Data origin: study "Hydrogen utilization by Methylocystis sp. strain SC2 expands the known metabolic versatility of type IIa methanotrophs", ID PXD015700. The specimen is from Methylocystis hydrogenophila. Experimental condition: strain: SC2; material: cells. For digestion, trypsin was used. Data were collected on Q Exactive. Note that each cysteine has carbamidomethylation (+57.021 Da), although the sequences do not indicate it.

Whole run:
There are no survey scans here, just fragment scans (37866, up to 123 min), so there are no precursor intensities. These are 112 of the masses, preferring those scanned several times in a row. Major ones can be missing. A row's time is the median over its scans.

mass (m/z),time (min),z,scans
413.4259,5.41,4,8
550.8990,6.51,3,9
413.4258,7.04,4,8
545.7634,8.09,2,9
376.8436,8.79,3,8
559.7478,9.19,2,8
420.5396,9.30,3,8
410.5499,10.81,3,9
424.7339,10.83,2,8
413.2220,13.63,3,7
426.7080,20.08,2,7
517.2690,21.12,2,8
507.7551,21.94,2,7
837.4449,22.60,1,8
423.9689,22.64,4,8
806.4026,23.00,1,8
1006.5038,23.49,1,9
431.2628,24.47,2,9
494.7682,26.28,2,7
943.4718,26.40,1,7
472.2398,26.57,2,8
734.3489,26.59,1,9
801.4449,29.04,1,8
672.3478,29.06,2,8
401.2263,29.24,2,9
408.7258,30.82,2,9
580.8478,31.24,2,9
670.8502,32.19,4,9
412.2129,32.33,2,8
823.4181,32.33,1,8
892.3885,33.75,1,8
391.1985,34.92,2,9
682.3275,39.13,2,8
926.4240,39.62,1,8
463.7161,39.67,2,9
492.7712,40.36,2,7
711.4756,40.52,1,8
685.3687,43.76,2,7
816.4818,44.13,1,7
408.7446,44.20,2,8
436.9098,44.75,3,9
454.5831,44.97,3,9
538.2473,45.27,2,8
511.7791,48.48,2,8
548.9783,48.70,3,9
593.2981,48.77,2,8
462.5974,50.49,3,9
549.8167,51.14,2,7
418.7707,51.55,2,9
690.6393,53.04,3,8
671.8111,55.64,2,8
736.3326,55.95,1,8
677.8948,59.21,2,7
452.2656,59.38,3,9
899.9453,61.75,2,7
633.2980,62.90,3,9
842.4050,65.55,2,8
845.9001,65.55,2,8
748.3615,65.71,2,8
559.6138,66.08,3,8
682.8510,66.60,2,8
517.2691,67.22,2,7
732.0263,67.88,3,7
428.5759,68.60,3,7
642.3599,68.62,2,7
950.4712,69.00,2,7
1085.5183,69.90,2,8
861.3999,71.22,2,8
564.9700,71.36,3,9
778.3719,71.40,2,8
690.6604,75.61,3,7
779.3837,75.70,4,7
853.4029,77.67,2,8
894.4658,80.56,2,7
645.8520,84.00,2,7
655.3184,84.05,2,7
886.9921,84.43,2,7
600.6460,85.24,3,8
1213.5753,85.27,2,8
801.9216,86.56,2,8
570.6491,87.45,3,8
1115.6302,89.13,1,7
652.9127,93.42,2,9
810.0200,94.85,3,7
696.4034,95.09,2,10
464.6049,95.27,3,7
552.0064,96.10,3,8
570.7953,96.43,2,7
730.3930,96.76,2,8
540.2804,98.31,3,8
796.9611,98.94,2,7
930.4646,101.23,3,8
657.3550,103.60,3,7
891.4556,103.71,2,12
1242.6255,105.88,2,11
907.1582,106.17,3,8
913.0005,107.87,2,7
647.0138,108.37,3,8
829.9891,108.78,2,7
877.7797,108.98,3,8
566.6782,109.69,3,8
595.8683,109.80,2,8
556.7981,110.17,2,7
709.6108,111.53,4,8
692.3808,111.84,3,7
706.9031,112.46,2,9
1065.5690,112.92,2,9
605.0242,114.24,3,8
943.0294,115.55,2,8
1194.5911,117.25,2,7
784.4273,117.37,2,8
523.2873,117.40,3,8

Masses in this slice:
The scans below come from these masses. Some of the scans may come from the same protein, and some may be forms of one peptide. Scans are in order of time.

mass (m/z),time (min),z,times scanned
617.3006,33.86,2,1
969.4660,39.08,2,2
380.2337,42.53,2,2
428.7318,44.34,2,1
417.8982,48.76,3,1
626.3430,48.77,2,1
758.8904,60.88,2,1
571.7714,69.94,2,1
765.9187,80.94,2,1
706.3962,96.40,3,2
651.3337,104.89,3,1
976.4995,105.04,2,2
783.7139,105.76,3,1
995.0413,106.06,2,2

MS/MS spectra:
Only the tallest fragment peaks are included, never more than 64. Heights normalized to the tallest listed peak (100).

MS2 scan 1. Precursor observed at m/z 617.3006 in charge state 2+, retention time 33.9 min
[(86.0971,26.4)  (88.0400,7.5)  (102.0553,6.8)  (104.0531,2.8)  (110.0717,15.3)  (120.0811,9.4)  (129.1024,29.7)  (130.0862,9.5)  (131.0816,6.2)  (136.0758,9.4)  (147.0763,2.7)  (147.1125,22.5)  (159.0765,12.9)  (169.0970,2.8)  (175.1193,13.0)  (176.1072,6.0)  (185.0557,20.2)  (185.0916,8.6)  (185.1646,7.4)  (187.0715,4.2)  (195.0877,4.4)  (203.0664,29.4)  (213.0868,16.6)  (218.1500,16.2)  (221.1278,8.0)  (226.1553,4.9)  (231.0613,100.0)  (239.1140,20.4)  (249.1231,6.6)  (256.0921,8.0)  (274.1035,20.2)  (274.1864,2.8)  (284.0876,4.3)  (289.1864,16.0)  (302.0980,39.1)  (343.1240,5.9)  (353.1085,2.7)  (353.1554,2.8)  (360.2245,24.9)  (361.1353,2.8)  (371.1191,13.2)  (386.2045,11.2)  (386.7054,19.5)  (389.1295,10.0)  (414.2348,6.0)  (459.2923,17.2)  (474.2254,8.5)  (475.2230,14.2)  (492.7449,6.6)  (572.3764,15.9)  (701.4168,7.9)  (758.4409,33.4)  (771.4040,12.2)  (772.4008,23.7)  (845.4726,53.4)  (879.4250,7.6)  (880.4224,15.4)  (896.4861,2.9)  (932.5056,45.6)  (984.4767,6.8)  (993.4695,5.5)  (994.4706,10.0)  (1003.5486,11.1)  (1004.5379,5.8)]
Annotation: 147.1125 y1 +K | 218.1500 y2 +A | 289.1864 y3 +A | 360.2245 y4 +A | 459.2923 y5 +V | 572.3764 y6 +I | 701.4168 y7 +E | 758.4409 y8 +G | 845.4726 y9 +S | 932.5056 y10 +S | 1003.5486 y11 +A | 231.0613 b2 +DD | 302.0980 b3 +A | 389.1295 b4 +S | 129.1024 y1-18 | 130.0862 y1-17 | 414.2348 y9-18^2+ | 284.0876 b3-18 | 371.1191 b4-18 | 88.0400 a1 | 203.0664 a2 | 274.1035 a3 | 361.1353 a4 | 131.0816 internal AS-28 | 159.0765 internal AS | 187.0715 internal DA | 86.0971 immonium L/I | 102.0553 immonium E
Sequences that fit: {"DDASSGEIVAAAK": "secure, 99%"}
Protein: ATP-binding cassette domain-containing protein (EHO51_08660, A0A3G8M5Y4, Methylocystis rosea)

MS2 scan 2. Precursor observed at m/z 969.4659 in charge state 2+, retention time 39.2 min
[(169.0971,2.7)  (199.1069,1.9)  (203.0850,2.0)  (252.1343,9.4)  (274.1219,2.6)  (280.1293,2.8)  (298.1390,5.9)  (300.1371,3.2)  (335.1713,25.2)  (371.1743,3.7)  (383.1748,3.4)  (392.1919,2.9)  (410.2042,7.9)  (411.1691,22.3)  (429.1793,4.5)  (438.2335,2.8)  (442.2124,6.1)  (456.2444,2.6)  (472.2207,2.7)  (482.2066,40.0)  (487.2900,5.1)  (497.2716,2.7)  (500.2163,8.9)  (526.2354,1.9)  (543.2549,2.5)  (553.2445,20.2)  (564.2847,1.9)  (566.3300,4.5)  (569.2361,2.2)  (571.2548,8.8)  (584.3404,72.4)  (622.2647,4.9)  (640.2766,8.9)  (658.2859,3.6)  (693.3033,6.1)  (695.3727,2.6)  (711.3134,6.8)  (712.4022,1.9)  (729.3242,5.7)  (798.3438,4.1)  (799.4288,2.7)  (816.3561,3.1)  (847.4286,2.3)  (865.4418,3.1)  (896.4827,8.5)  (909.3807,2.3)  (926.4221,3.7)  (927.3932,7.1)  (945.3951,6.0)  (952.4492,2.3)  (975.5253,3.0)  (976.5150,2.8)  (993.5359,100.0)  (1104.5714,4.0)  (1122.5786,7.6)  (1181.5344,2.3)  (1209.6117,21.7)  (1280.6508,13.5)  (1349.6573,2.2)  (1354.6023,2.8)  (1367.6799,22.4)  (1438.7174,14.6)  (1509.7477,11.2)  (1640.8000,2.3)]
Annotation: nothing assigned
Sequences that fit: unassigned

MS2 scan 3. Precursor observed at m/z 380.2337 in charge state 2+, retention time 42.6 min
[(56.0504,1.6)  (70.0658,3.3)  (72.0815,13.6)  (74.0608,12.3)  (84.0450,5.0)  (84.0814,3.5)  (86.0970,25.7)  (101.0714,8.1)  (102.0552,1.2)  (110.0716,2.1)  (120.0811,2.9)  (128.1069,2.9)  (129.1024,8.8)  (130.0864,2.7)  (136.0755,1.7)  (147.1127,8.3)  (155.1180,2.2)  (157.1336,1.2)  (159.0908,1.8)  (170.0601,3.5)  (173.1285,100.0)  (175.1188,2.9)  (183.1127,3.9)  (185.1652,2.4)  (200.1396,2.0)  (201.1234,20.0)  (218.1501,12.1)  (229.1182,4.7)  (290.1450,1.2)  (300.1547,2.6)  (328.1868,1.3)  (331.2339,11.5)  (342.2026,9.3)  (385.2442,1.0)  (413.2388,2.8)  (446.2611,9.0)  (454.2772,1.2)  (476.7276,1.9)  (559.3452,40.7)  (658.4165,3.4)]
Annotation: 147.1127 y1 +K | 218.1501 y2 +A | 331.2339 y3 +L | 446.2611 y4 +D | 559.3452 y5 +I | 658.4165 y6 +V | 201.1234 b2 +TV | 129.1024 y1-18 | 130.0864 y1-17 | 200.1396 y2-18 | 183.1127 b2-18 | 74.0608 a1 | 173.1285 a2 | 229.1182 internal ID | 300.1547 internal DLA | 328.1868 internal VID | 342.2026 internal IDL | 413.2388 internal IDLA | 72.0815 immonium V | 84.0814 immonium K-17 | 86.0970 immonium L/I
Sequences that fit: {"TVIDLAK": "secure, 99%"}
Protein: Branched-chain-amino-acid aminotransferase (ilvE, A0A3G8M6S6, Methylocystis rosea)

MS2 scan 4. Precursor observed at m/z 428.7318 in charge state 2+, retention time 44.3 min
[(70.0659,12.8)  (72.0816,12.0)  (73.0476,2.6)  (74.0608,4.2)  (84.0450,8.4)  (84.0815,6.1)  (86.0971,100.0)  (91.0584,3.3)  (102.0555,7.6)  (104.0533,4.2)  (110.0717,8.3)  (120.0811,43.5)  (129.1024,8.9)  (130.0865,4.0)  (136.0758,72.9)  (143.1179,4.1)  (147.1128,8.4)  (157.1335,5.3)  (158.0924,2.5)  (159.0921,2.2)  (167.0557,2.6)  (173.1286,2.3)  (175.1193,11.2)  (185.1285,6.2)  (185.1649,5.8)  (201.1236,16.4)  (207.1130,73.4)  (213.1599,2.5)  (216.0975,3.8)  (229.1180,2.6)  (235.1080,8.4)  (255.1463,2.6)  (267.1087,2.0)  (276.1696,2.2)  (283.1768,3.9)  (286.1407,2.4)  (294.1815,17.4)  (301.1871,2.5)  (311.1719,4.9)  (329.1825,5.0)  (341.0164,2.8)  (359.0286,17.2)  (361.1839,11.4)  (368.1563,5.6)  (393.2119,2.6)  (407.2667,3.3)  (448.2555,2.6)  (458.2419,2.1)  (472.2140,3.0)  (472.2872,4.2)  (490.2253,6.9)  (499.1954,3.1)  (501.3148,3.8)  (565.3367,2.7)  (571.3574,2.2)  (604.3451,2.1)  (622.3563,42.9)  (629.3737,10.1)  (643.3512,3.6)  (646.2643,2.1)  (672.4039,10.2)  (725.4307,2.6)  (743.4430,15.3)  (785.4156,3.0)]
Annotation: 147.1128 y1 +K | 294.1815 y2 +F | 407.2667 y3 +I | 565.3367 y5 +GT | 622.3563 y6 +G | 785.4156 y7 +Y | 393.2119 y7^2+ | 235.1080 b2 +AY | 129.1024 y1-18 | 130.0865 y1-17 | 276.1696 y2-18 | 604.3451 y6-18 | 207.1130 a2 | 216.0975 internal GGT | 329.1825 internal GGTI | 74.0608 immonium T | 84.0815 immonium K-17 | 86.0971 immonium L/I | 120.0811 immonium F | 136.0758 immonium Y
Sequences that fit: {"AYGGTIFK": "secure, 99%"}
Protein: Branched-chain-amino-acid aminotransferase (ilvE, A0A3G8M6S6, Methylocystis rosea)
Further peaks fit a co-eluting peptide: TEHMFFEGER (3+), giving 175.1193 y1 | 361.1839 y3 | 368.1563 b3 | 490.2253 y4 | 499.1954 b4 | 646.2643 b5

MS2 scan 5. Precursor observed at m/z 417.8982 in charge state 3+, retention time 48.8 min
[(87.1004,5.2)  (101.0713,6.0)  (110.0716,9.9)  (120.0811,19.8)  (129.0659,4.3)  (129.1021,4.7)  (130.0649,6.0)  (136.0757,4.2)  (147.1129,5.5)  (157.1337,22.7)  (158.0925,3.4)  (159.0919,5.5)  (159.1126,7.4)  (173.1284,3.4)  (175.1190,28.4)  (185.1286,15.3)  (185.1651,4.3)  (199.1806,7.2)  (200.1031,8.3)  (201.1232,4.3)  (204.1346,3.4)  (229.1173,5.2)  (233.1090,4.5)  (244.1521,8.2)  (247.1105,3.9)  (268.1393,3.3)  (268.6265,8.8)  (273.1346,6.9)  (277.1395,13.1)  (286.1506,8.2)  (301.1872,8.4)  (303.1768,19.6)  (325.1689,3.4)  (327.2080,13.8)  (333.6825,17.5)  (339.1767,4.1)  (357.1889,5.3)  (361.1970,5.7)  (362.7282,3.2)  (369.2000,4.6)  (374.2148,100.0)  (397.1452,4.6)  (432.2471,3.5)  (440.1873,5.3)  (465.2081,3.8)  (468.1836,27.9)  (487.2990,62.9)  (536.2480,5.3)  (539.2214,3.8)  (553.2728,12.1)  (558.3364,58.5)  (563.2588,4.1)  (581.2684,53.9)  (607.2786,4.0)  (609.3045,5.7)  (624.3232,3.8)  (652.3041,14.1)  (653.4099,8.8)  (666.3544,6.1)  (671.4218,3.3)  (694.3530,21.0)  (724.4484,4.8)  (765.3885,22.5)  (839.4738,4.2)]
Annotation: 175.1190 y1 +R | 303.1768 y2 +Q | 374.2148 y3 +A | 487.2990 y4 +L | 244.1521 y4^2+ | 558.3364 y5 +A | 671.4218 y6 +I | 397.1452 b4 | 468.1836 b5 +A | 581.2684 b6 +L | 694.3530 b7 +I | 765.3885 b8 +A | 158.0925 y1-17 | 286.1506 y2-17 | 357.1889 y3-17 | 563.2588 b6-18 | 440.1873 a5 | 553.2728 a6 | 666.3544 a7 | 157.1337 internal AL-28 | 185.1286 internal AL | 200.1031 internal AQ | 101.0713 immonium Q | 110.0716 immonium H
Sequences that fit: {"GSDHALIALAQR": "secure, 99%"}
Protein: Amidase (EHO51_08885, A0A3G8M5H2, Methylocystis rosea)
Further peaks fit a co-eluting peptide: NWIDAPVRPGK (3+), giving 147.1129 y1 | 204.1346 y2 | 301.1872 y3 | 653.4099 y6 | 724.4484 y7 | 839.4738 y8

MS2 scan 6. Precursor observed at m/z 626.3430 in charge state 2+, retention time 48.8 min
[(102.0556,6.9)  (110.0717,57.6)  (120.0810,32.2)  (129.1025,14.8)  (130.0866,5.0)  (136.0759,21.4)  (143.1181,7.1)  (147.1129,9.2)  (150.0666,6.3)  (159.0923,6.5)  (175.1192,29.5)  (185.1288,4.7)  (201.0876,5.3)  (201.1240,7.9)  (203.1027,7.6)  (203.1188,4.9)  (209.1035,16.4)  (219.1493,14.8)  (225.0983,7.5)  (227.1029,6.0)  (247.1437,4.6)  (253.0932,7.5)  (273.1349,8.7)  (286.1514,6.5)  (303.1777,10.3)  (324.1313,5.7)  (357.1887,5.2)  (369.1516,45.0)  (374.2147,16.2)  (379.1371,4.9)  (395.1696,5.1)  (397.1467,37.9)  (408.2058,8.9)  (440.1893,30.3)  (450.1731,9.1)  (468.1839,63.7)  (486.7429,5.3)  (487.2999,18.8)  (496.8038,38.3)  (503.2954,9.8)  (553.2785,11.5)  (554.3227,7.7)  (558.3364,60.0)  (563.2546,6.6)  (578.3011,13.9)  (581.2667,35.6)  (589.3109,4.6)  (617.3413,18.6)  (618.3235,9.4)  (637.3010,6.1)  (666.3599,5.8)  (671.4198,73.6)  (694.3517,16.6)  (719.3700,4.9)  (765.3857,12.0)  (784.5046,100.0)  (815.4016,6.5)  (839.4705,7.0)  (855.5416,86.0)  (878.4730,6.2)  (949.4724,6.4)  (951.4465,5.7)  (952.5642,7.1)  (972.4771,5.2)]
The same neutral mass as scan 5, at another charge and at about the same time. Shared peaks include scan 5's b7, b8, y1, y2, y3, y4, y5 and y6.
Annotation: 175.1192 y1 +R | 303.1777 y2 +Q | 374.2147 y3 +A | 487.2999 y4 +L | 558.3364 y5 +A | 671.4198 y6 +I | 784.5046 y7 +L | 855.5416 y8 +A | 496.8038 y9^2+ +H | 554.3227 y10^2+ +D | 397.1467 b4 | 468.1839 b5 +A | 581.2667 b6 +L | 694.3517 b7 +I | 765.3857 b8 +A | 878.4730 b9 +L | 286.1514 y2-17 | 357.1887 y3-17 | 379.1371 b4-18 | 450.1731 b5-18 | 563.2546 b6-18 | 369.1516 a4 | 440.1893 a5 | 666.3599 a7 | 617.3413 precursor-18^2+ | 185.1288 internal AL | 209.1035 internal HA | 225.0983 internal DH-28 | 253.0932 internal DH | 324.1313 internal DHA | 110.0717 immonium H
Sequences that fit: {"GSDHALIALAQR": "secure, 99%"}
Protein: Amidase (EHO51_08885, A0A3G8M5H2, Methylocystis rosea)

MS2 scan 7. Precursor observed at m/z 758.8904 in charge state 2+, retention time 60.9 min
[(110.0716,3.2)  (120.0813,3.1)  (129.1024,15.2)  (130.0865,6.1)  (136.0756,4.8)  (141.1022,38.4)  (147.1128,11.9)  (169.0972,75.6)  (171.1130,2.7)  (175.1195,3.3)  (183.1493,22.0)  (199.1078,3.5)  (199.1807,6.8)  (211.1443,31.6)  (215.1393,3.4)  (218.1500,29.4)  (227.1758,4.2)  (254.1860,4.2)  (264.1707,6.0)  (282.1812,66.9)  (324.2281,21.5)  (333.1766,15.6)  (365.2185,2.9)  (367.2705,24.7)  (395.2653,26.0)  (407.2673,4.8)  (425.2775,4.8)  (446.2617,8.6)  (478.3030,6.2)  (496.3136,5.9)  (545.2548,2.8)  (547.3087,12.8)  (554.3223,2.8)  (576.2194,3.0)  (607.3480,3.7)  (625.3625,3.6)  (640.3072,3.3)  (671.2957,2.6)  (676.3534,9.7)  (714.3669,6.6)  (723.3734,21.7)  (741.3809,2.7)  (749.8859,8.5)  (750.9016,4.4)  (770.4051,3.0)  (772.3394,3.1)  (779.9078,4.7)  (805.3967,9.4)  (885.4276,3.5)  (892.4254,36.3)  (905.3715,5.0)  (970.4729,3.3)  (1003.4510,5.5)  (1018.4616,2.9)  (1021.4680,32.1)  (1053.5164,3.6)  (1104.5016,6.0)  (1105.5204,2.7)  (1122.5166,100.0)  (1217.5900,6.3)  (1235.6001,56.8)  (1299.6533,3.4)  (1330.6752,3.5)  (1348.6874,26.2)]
Annotation: 147.1128 y1 +K | 218.1500 y2 +A | 333.1766 y3 +D | 446.2617 y4 +L | 547.3087 y5 +T | 676.3534 y6 +E | 805.3967 y7 +E | 892.4254 y8 +S | 1021.4680 y9 +E | 1122.5166 y10 +T | 1235.6001 y11 +L | 1348.6874 y12 +L | 723.3734 y13^2+ +P | 169.0972 b2 +AP | 282.1812 b3 +L | 395.2653 b4 +L | 496.3136 b5 +T | 970.4729 b9 | 129.1024 y1-18 | 130.0865 y1-17 | 1003.4510 y9-18 | 1104.5016 y10-18 | 1217.5900 y11-18 | 1330.6752 y12-18 | 714.3669 y13-18^2+ | 264.1707 b3-18 | 478.3030 b5-18 | 607.3480 b6-18 | 1053.5164 b10-18 | 141.1022 a2 | 254.1860 a3 | 367.2705 a4 | 749.8859 precursor-18^2+ | 183.1493 internal PL-28 | 199.1807 internal LL-28 | 211.1443 internal PL | 215.1393 internal LT | 227.1758 internal LL | 324.2281 internal PLL | 425.2775 internal PLLT | 554.3223 internal PLLTE
Sequences that fit: {"APLLTESEETLDAK": "secure, 99%"}
Protein: Amidase (EHO51_08885, A0A3G8M5H2, Methylocystis rosea)

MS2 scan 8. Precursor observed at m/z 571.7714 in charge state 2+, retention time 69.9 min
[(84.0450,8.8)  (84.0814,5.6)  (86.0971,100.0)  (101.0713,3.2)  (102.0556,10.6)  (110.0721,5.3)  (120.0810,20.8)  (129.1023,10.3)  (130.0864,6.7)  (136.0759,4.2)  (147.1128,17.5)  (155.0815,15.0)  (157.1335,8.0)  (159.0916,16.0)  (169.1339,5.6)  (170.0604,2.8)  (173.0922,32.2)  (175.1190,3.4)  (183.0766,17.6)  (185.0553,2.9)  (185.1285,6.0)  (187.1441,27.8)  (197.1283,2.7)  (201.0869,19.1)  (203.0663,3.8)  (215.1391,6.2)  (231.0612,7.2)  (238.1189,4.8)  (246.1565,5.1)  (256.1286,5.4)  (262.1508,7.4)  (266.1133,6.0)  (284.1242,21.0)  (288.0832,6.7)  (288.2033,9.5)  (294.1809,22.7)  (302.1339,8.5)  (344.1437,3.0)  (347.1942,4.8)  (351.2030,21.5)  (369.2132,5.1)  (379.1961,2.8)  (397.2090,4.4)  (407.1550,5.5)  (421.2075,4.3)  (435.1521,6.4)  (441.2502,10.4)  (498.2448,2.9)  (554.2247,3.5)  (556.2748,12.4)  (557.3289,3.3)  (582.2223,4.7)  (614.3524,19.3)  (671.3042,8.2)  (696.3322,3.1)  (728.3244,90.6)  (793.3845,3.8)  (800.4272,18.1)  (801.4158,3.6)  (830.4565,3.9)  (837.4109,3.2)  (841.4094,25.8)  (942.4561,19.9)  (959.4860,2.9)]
Annotation: 147.1128 y1 +K | 294.1809 y2 +F | 441.2502 y3 +F | 556.2748 y4 +D | 671.3042 y5 +D | 728.3244 y6 +G | 841.4094 y7 +L | 421.2075 y7^2+ | 942.4561 y8 +T | 201.0869 b2 +EA | 302.1339 b3 +T | 129.1023 y1-18 | 130.0864 y1-17 | 498.2448 y9-18^2+ | 183.0766 b2-18 | 284.1242 b3-18 | 397.2090 b4-18 | 102.0556 a1 | 173.0922 a2 | 187.1441 internal TL-28 | 197.1283 internal TL-18 | 203.0663 internal DD-28 | 215.1391 internal TL | 231.0612 internal DD | 288.0832 internal GDD | 435.1521 internal GDDF | 84.0450 immonium E-18 | 84.0814 immonium K-17 | 86.0971 immonium L/I | 120.0810 immonium F
Sequences that fit: {"EATLGDDFFK": "secure, 99%"}
Protein: Amidase (EHO51_08885, A0A3G8M5H2, Methylocystis rosea)

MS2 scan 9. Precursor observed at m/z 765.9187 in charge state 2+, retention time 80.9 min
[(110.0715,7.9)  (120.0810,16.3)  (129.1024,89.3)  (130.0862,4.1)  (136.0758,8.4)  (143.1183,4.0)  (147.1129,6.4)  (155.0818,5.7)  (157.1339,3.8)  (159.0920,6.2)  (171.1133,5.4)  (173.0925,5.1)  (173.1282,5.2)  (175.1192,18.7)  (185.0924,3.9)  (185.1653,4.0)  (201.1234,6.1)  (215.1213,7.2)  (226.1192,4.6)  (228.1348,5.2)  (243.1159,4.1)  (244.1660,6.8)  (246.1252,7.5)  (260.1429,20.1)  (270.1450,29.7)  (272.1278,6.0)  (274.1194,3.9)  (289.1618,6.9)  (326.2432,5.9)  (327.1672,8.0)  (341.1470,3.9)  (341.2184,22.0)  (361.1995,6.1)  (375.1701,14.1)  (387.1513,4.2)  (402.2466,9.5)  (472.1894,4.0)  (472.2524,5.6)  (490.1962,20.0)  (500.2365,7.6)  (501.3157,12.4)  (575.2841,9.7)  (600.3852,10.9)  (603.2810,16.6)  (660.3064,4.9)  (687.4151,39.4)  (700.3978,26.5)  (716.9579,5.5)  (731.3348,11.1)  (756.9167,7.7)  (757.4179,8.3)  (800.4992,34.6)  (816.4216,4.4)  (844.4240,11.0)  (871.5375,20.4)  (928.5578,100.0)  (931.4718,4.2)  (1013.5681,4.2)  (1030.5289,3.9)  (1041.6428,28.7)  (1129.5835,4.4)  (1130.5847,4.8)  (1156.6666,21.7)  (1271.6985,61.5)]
Annotation: 175.1192 y1 +R | 289.1618 y2 +N | 402.2466 y3 +L | 501.3157 y4 +V | 600.3852 y5 +V | 687.4151 y6 +S | 800.4992 y7 +L | 871.5375 y8 +A | 928.5578 y9 +G | 1041.6428 y10 +L | 1156.6666 y11 +D | 1271.6985 y12 +D | 700.3978 y13^2+ +K | 260.1429 b2 +MK | 375.1701 b3 +D | 490.1962 b4 +D | 603.2810 b5 +L | 660.3064 b6 +G | 731.3348 b7 +A | 844.4240 b8 +L | 1030.5289 b10 +SV | 1129.5835 b11 +V | 243.1159 b2-17 | 472.1894 b4-18 | 575.2841 a5 | 756.9167 precursor-18^2+ | 143.1183 internal LG-28 | 171.1133 internal LG | 173.1282 internal LS-28 | 201.1234 internal LS | 228.1348 internal LN | 757.4179 precursor-18^2+ isotope | 1130.5847 b11 isotope
Sequences that fit: {"MKDDLGALSVVLNR": "secure, 99%"}
Protein: Amidase (EHO51_08885, A0A3G8M5H2, Methylocystis rosea)

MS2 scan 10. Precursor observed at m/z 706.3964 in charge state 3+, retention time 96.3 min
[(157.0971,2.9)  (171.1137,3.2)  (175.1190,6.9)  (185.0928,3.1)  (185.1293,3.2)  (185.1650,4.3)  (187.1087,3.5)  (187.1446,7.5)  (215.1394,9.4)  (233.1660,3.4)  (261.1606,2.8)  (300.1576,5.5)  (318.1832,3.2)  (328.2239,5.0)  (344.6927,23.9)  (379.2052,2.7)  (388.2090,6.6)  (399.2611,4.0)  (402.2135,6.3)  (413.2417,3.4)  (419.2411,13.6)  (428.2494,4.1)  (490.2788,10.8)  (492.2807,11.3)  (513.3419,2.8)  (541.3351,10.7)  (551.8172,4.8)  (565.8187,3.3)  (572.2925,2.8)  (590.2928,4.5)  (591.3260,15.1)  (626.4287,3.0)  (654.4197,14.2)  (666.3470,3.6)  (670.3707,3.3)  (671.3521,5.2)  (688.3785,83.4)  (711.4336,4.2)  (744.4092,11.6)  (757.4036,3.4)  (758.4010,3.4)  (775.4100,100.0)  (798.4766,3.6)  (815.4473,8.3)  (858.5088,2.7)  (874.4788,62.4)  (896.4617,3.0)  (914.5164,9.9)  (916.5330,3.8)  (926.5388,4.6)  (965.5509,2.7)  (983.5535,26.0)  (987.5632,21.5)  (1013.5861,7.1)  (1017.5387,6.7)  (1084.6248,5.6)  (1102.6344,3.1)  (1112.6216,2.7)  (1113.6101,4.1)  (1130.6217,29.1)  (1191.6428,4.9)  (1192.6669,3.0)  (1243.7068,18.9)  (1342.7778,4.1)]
Annotation: 175.1190 y1 +R | 419.2411 y3 +PF | 490.2788 y4 +A | 591.3260 y5 +T | 688.3785 y6 +P | 344.6927 y6^2+ | 775.4100 y7 +S | 388.2090 y7^2+ | 874.4788 y8 +V | 987.5632 y9 +L | 1191.6428 y11 +GF | 428.2494 b4 | 541.3351 b5 +L | 654.4197 b6 +L | 798.4766 b8 +GS | 926.5388 b9 +Q | 983.5535 b10 +G | 492.2807 b10^2+ | 1130.6217 b11 +F | 565.8187 b11^2+ | 1243.7068 b12 +L | 1342.7778 b13 +V | 402.2135 y3-17 | 670.3707 y6-18 | 671.3521 y6-17 | 757.4036 y7-18 | 379.2052 y7-18^2+ | 965.5509 b10-18 | 1112.6216 b11-18 | 513.3419 a5 | 626.4287 a6 | 1102.6344 a11 | 157.0971 internal SP-28 | 171.1137 internal LG | 185.0928 internal SP | 185.1293 internal AL | 187.1087 internal VS | 233.1660 internal FL-28 | 261.1606 internal FL | 300.1576 internal IDA | 318.1832 internal GFL | 413.2417 internal IDAL
Sequences that fit: {"KIDALLGSQGFLVSPTAPFR": "secure, 99%"}
Protein: Amidase (EHO51_08885, A0A3G8M5H2, Methylocystis rosea)

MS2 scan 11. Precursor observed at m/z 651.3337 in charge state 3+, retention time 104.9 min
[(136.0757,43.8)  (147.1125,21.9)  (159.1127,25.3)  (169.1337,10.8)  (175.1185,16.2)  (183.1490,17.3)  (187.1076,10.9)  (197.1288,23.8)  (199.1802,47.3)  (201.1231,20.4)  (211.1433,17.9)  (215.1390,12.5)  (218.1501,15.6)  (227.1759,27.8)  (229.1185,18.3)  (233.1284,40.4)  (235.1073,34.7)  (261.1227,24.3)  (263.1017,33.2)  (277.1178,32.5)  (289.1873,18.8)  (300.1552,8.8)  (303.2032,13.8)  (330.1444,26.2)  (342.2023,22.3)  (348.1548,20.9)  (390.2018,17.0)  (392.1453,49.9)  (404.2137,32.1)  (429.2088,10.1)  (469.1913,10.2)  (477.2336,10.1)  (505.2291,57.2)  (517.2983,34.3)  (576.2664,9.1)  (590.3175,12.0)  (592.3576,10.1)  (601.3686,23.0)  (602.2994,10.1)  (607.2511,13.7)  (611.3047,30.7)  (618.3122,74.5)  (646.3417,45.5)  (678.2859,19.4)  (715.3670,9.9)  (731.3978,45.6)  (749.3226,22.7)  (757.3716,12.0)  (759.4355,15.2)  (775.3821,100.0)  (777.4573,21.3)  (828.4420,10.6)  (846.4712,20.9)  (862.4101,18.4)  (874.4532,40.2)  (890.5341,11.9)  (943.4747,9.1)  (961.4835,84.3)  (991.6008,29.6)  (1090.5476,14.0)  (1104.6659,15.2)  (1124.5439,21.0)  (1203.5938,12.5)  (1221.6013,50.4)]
Annotation: 147.1125 y1 +K | 218.1501 y2 +A | 289.1873 y3 +A | 404.2137 y4 +D | 517.2983 y5 +I | 646.3417 y6 +E | 775.3821 y7 +E | 874.4532 y8 +V | 961.4835 y9 +S | 1124.5439 y10 +Y | 1221.6013 y11 +P | 611.3047 y11^2+ | 227.1759 b2 +IL | 342.2023 b3 +D | 618.3122 b5 +FE | 731.3978 b6 +I | 201.1231 y2-17 | 757.3716 y7-18 | 943.4747 y9-18 | 1203.5938 y11-18 | 602.2994 y11-18^2+ | 199.1802 a2 | 590.3175 a5 | 159.1127 internal SV-28 | 183.1490 internal IP-28 | 187.1076 internal SV | 211.1433 internal IP | 229.1185 internal LD | 233.1284 internal PY-28 | 235.1073 internal DF-28 | 261.1227 internal PY | 263.1017 internal DF | 277.1178 internal FE | 300.1552 internal IDA | 330.1444 internal PYS-18 | 348.1548 internal PYS | 390.2018 internal FEI | 392.1453 internal DFE | 505.2291 internal LDFE | 576.2664 internal PYSVE | 136.0757 immonium Y
Sequences that fit: {"ILDFEIPYSVEEIDAAK": "secure, 99%"}
Protein: Branched-chain-amino-acid aminotransferase (ilvE, A0A3G8M6S6, Methylocystis rosea)

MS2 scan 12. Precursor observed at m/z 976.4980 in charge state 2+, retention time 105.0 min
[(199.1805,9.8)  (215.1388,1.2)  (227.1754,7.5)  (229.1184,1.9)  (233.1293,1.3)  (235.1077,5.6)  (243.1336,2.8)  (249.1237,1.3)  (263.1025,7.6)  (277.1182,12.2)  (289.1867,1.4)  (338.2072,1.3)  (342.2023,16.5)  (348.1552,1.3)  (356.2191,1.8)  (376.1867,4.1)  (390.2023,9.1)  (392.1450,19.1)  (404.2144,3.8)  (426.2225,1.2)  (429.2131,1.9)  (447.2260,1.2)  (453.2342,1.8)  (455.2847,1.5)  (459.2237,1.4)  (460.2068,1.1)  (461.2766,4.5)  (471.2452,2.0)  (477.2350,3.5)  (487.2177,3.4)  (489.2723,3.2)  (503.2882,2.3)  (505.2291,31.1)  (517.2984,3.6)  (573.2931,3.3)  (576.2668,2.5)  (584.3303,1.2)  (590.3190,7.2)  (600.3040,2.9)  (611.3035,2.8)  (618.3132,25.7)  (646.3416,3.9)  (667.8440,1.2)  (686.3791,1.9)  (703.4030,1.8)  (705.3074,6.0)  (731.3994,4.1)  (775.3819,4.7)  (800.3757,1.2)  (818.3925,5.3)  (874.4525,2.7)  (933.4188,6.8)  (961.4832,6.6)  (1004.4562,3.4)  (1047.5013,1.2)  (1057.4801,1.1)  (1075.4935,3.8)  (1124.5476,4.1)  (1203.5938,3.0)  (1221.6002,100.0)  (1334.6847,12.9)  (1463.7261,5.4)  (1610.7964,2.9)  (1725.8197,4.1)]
Same neutral mass as scan 11, at another charge and at about the same time. The peaks in common include that scan's y5, y6, y7, y8, y9, y10, y11 and y11^2+.
Annotation: 289.1867 y3 +AAK | 404.2144 y4 +D | 517.2984 y5 +I | 646.3416 y6 +E | 775.3819 y7 +E | 874.4525 y8 +V | 961.4832 y9 +S | 1124.5476 y10 +Y | 1221.6002 y11 +P | 611.3035 y11^2+ | 1334.6847 y12 +I | 667.8440 y12^2+ | 1463.7261 y13 +E | 1610.7964 y14 +F | 1725.8197 y15 +D | 227.1754 b2 +IL | 342.2023 b3 +D | 489.2723 b4 +F | 618.3132 b5 +E | 731.3994 b6 +I | 429.2131 y8-17^2+ | 1203.5938 y11-18 | 600.3040 b5-18 | 199.1805 a2 | 461.2766 a4 | 590.3190 a5 | 703.4030 a6 | 215.1388 internal EI-28 | 229.1184 internal LD | 235.1077 internal DF-28 | 243.1336 internal EI | 249.1237 internal FE-28 | 263.1025 internal DF | 277.1182 internal FE | 348.1552 internal PYS | 376.1867 internal LDF | 390.2023 internal FEI | 392.1450 internal DFE | 447.2260 internal PYSV | 471.2452 internal VEEI | 505.2291 internal LDFE | 576.2668 internal PYSVE | 705.3074 internal PYSVEE
Sequences that fit: {"ILDFEIPYSVEEIDAAK": "secure, 99%"}
Protein: Branched-chain-amino-acid aminotransferase (ilvE, A0A3G8M6S6, Methylocystis rosea)

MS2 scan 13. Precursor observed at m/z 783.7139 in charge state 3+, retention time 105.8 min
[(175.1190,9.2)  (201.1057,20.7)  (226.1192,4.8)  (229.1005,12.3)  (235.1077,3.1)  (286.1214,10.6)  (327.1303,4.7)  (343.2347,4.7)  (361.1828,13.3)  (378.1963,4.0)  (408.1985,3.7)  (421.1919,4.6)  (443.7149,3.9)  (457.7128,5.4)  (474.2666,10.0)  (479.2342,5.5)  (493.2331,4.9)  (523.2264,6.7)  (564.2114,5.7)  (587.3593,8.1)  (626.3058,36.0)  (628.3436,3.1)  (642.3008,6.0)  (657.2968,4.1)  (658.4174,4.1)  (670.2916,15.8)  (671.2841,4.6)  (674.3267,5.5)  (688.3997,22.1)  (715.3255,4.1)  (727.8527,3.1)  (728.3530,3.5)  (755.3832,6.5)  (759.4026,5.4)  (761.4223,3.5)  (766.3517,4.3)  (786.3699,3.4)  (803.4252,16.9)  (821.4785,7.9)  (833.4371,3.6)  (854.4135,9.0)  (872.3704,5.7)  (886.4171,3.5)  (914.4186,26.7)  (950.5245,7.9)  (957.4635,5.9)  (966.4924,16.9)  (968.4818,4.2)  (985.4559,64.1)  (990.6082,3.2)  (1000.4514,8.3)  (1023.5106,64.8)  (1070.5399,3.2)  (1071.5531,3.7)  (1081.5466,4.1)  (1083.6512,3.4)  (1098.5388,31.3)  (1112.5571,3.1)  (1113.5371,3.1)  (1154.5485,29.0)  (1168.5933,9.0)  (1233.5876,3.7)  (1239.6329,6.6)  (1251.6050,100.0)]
Annotation: 175.1190 y1 +R | 361.1828 y3 +GE | 474.2666 y4 +L | 688.3997 y6 +TL | 803.4252 y7 +D | 966.4924 y8 +Y | 1023.5106 y9 +G | 1154.5485 y10 +M | 1251.6050 y11 +P | 626.3058 y11^2+ | 408.1985 b4 | 523.2264 b5 +D | 670.2916 b6 +F | 914.4186 b8 +IM | 457.7128 b8^2+ | 985.4559 b9 +A | 493.2331 b9^2+ | 1098.5388 b10 +L | 1233.5876 y11-18 | 766.3517 b7-17 | 642.3008 a6 | 957.4635 a9 | 1070.5399 a10 | 201.1057 internal PM-28 | 229.1005 internal PM | 286.1214 internal PMG | 564.2114 internal PMGYD
Sequences that fit: {"AQAHDFIMALPMGYDTLLGER": "secure, 99%"}
Protein: ATP-binding cassette domain-containing protein (EHO51_08660, A0A3G8M5Y4, Methylocystis rosea)

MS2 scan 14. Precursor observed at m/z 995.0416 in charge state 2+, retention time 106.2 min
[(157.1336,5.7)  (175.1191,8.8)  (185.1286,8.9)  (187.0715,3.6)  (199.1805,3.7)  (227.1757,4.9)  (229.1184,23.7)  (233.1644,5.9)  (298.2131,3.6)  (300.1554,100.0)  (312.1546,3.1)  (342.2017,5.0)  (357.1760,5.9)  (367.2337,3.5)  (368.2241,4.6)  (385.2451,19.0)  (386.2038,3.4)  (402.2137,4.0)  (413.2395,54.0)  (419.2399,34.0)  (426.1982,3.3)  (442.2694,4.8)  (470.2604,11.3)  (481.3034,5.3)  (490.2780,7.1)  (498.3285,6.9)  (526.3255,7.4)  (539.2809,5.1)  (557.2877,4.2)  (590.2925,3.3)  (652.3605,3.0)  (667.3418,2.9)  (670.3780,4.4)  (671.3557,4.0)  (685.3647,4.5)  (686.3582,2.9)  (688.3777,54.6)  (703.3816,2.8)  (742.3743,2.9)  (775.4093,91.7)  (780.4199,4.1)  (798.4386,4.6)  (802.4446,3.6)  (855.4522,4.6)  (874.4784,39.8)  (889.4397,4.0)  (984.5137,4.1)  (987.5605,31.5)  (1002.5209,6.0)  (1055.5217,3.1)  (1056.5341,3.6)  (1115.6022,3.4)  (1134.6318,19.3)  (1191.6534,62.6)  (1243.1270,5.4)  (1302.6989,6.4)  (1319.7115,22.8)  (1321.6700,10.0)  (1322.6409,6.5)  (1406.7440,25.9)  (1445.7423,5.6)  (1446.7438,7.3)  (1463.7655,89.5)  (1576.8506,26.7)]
Against scan 10, this peptide measures about 128.10 Da lighter. The peaks in common include scan 10's y1, y3, y4, y6, y7, y8, y9 and y11. Moved by the same mass: that scan's b4 to 300.1554 (b3 here), b5 to 413.2395 (b4 here), b6 to 526.3255 (b5 here), b8 to 670.3780 (b7 here), b9 to 798.4386 (b8 here).
Annotation: 175.1191 y1 +R | 419.2399 y3 +PF | 490.2780 y4 +A | 688.3777 y6 +PT | 775.4093 y7 +S | 874.4784 y8 +V | 987.5605 y9 +L | 1134.6318 y10 +F | 1191.6534 y11 +G | 1319.7115 y12 +Q | 1406.7440 y13 +S | 1463.7655 y14 +G | 1576.8506 y15 +L | 229.1184 b2 +ID | 300.1554 b3 +A | 413.2395 b4 +L | 526.3255 b5 +L | 670.3780 b7 +GS | 798.4386 b8 +Q | 855.4522 b9 +G | 1002.5209 b10 +F | 1115.6022 b11 +L | 402.2137 y3-17 | 671.3557 y6-17 | 1445.7423 y14-18 | 1446.7438 y14-17 | 652.3605 b7-18 | 780.4199 b8-18 | 984.5137 b10-18 | 385.2451 a4 | 498.3285 a5 | 157.1336 internal AL-28 | 185.1286 internal AL | 187.0715 internal DA | 199.1805 internal LL-28 | 227.1757 internal LL | 298.2131 internal ALL | 357.1760 internal SPTA | 386.2038 internal LGSQ
Sequences that fit: {"IDALLGSQGFLVSPTAPFR": "secure, 99%"}
Protein: Amidase (EHO51_08885, A0A3G8M5H2, Methylocystis rosea)

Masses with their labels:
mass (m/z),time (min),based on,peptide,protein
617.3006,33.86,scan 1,DDASSGEIVAAAK,ATP-binding cassette domain-containing protein (A0A3G8M5Y4)
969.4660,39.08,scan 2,unknown,-
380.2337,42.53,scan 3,TVIDLAK,ilvE
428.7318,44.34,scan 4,AYGGTIFK,ilvE
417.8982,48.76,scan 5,GSDHALIALAQR,Amidase (A0A3G8M5H2)
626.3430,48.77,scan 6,GSDHALIALAQR,Amidase (A0A3G8M5H2)
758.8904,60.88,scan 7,APLLTESEETLDAK,Amidase (A0A3G8M5H2)
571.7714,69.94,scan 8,EATLGDDFFK,Amidase (A0A3G8M5H2)
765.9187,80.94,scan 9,MKDDLGALSVVLNR,Amidase (A0A3G8M5H2)
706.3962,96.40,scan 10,KIDALLGSQGFLVSPTAPFR,Amidase (A0A3G8M5H2)
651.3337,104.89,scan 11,ILDFEIPYSVEEIDAAK,ilvE
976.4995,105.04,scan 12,ILDFEIPYSVEEIDAAK,ilvE
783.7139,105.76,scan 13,AQAHDFIMALPMGYDTLLGER,ATP-binding cassette domain-containing protein (A0A3G8M5Y4)
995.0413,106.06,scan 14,IDALLGSQGFLVSPTAPFR,Amidase (A0A3G8M5H2)

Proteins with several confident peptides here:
- Scans 1 and 13: 2 peptides of ATP-binding cassette domain-containing protein (EHO51_08660, A0A3G8M5Y4, Methylocystis rosea). These scans cover residues 462-474 and 476-496 of its 608 residues.
- Scans 3, 4, 11 and 12: 3 peptides of Branched-chain-amino-acid aminotransferase (ilvE, A0A3G8M6S6, Methylocystis rosea). These scans cover residues 46-53, 67-83 and 223-229 of its 296 residues.
- Scans 5, 6, 7, 8, 9, 10 and 14: 6 peptides of Amidase (EHO51_08885, A0A3G8M5H2, Methylocystis rosea). These scans cover residues 1-14, 229-238, 299-332 and 371-382 of its 391 residues.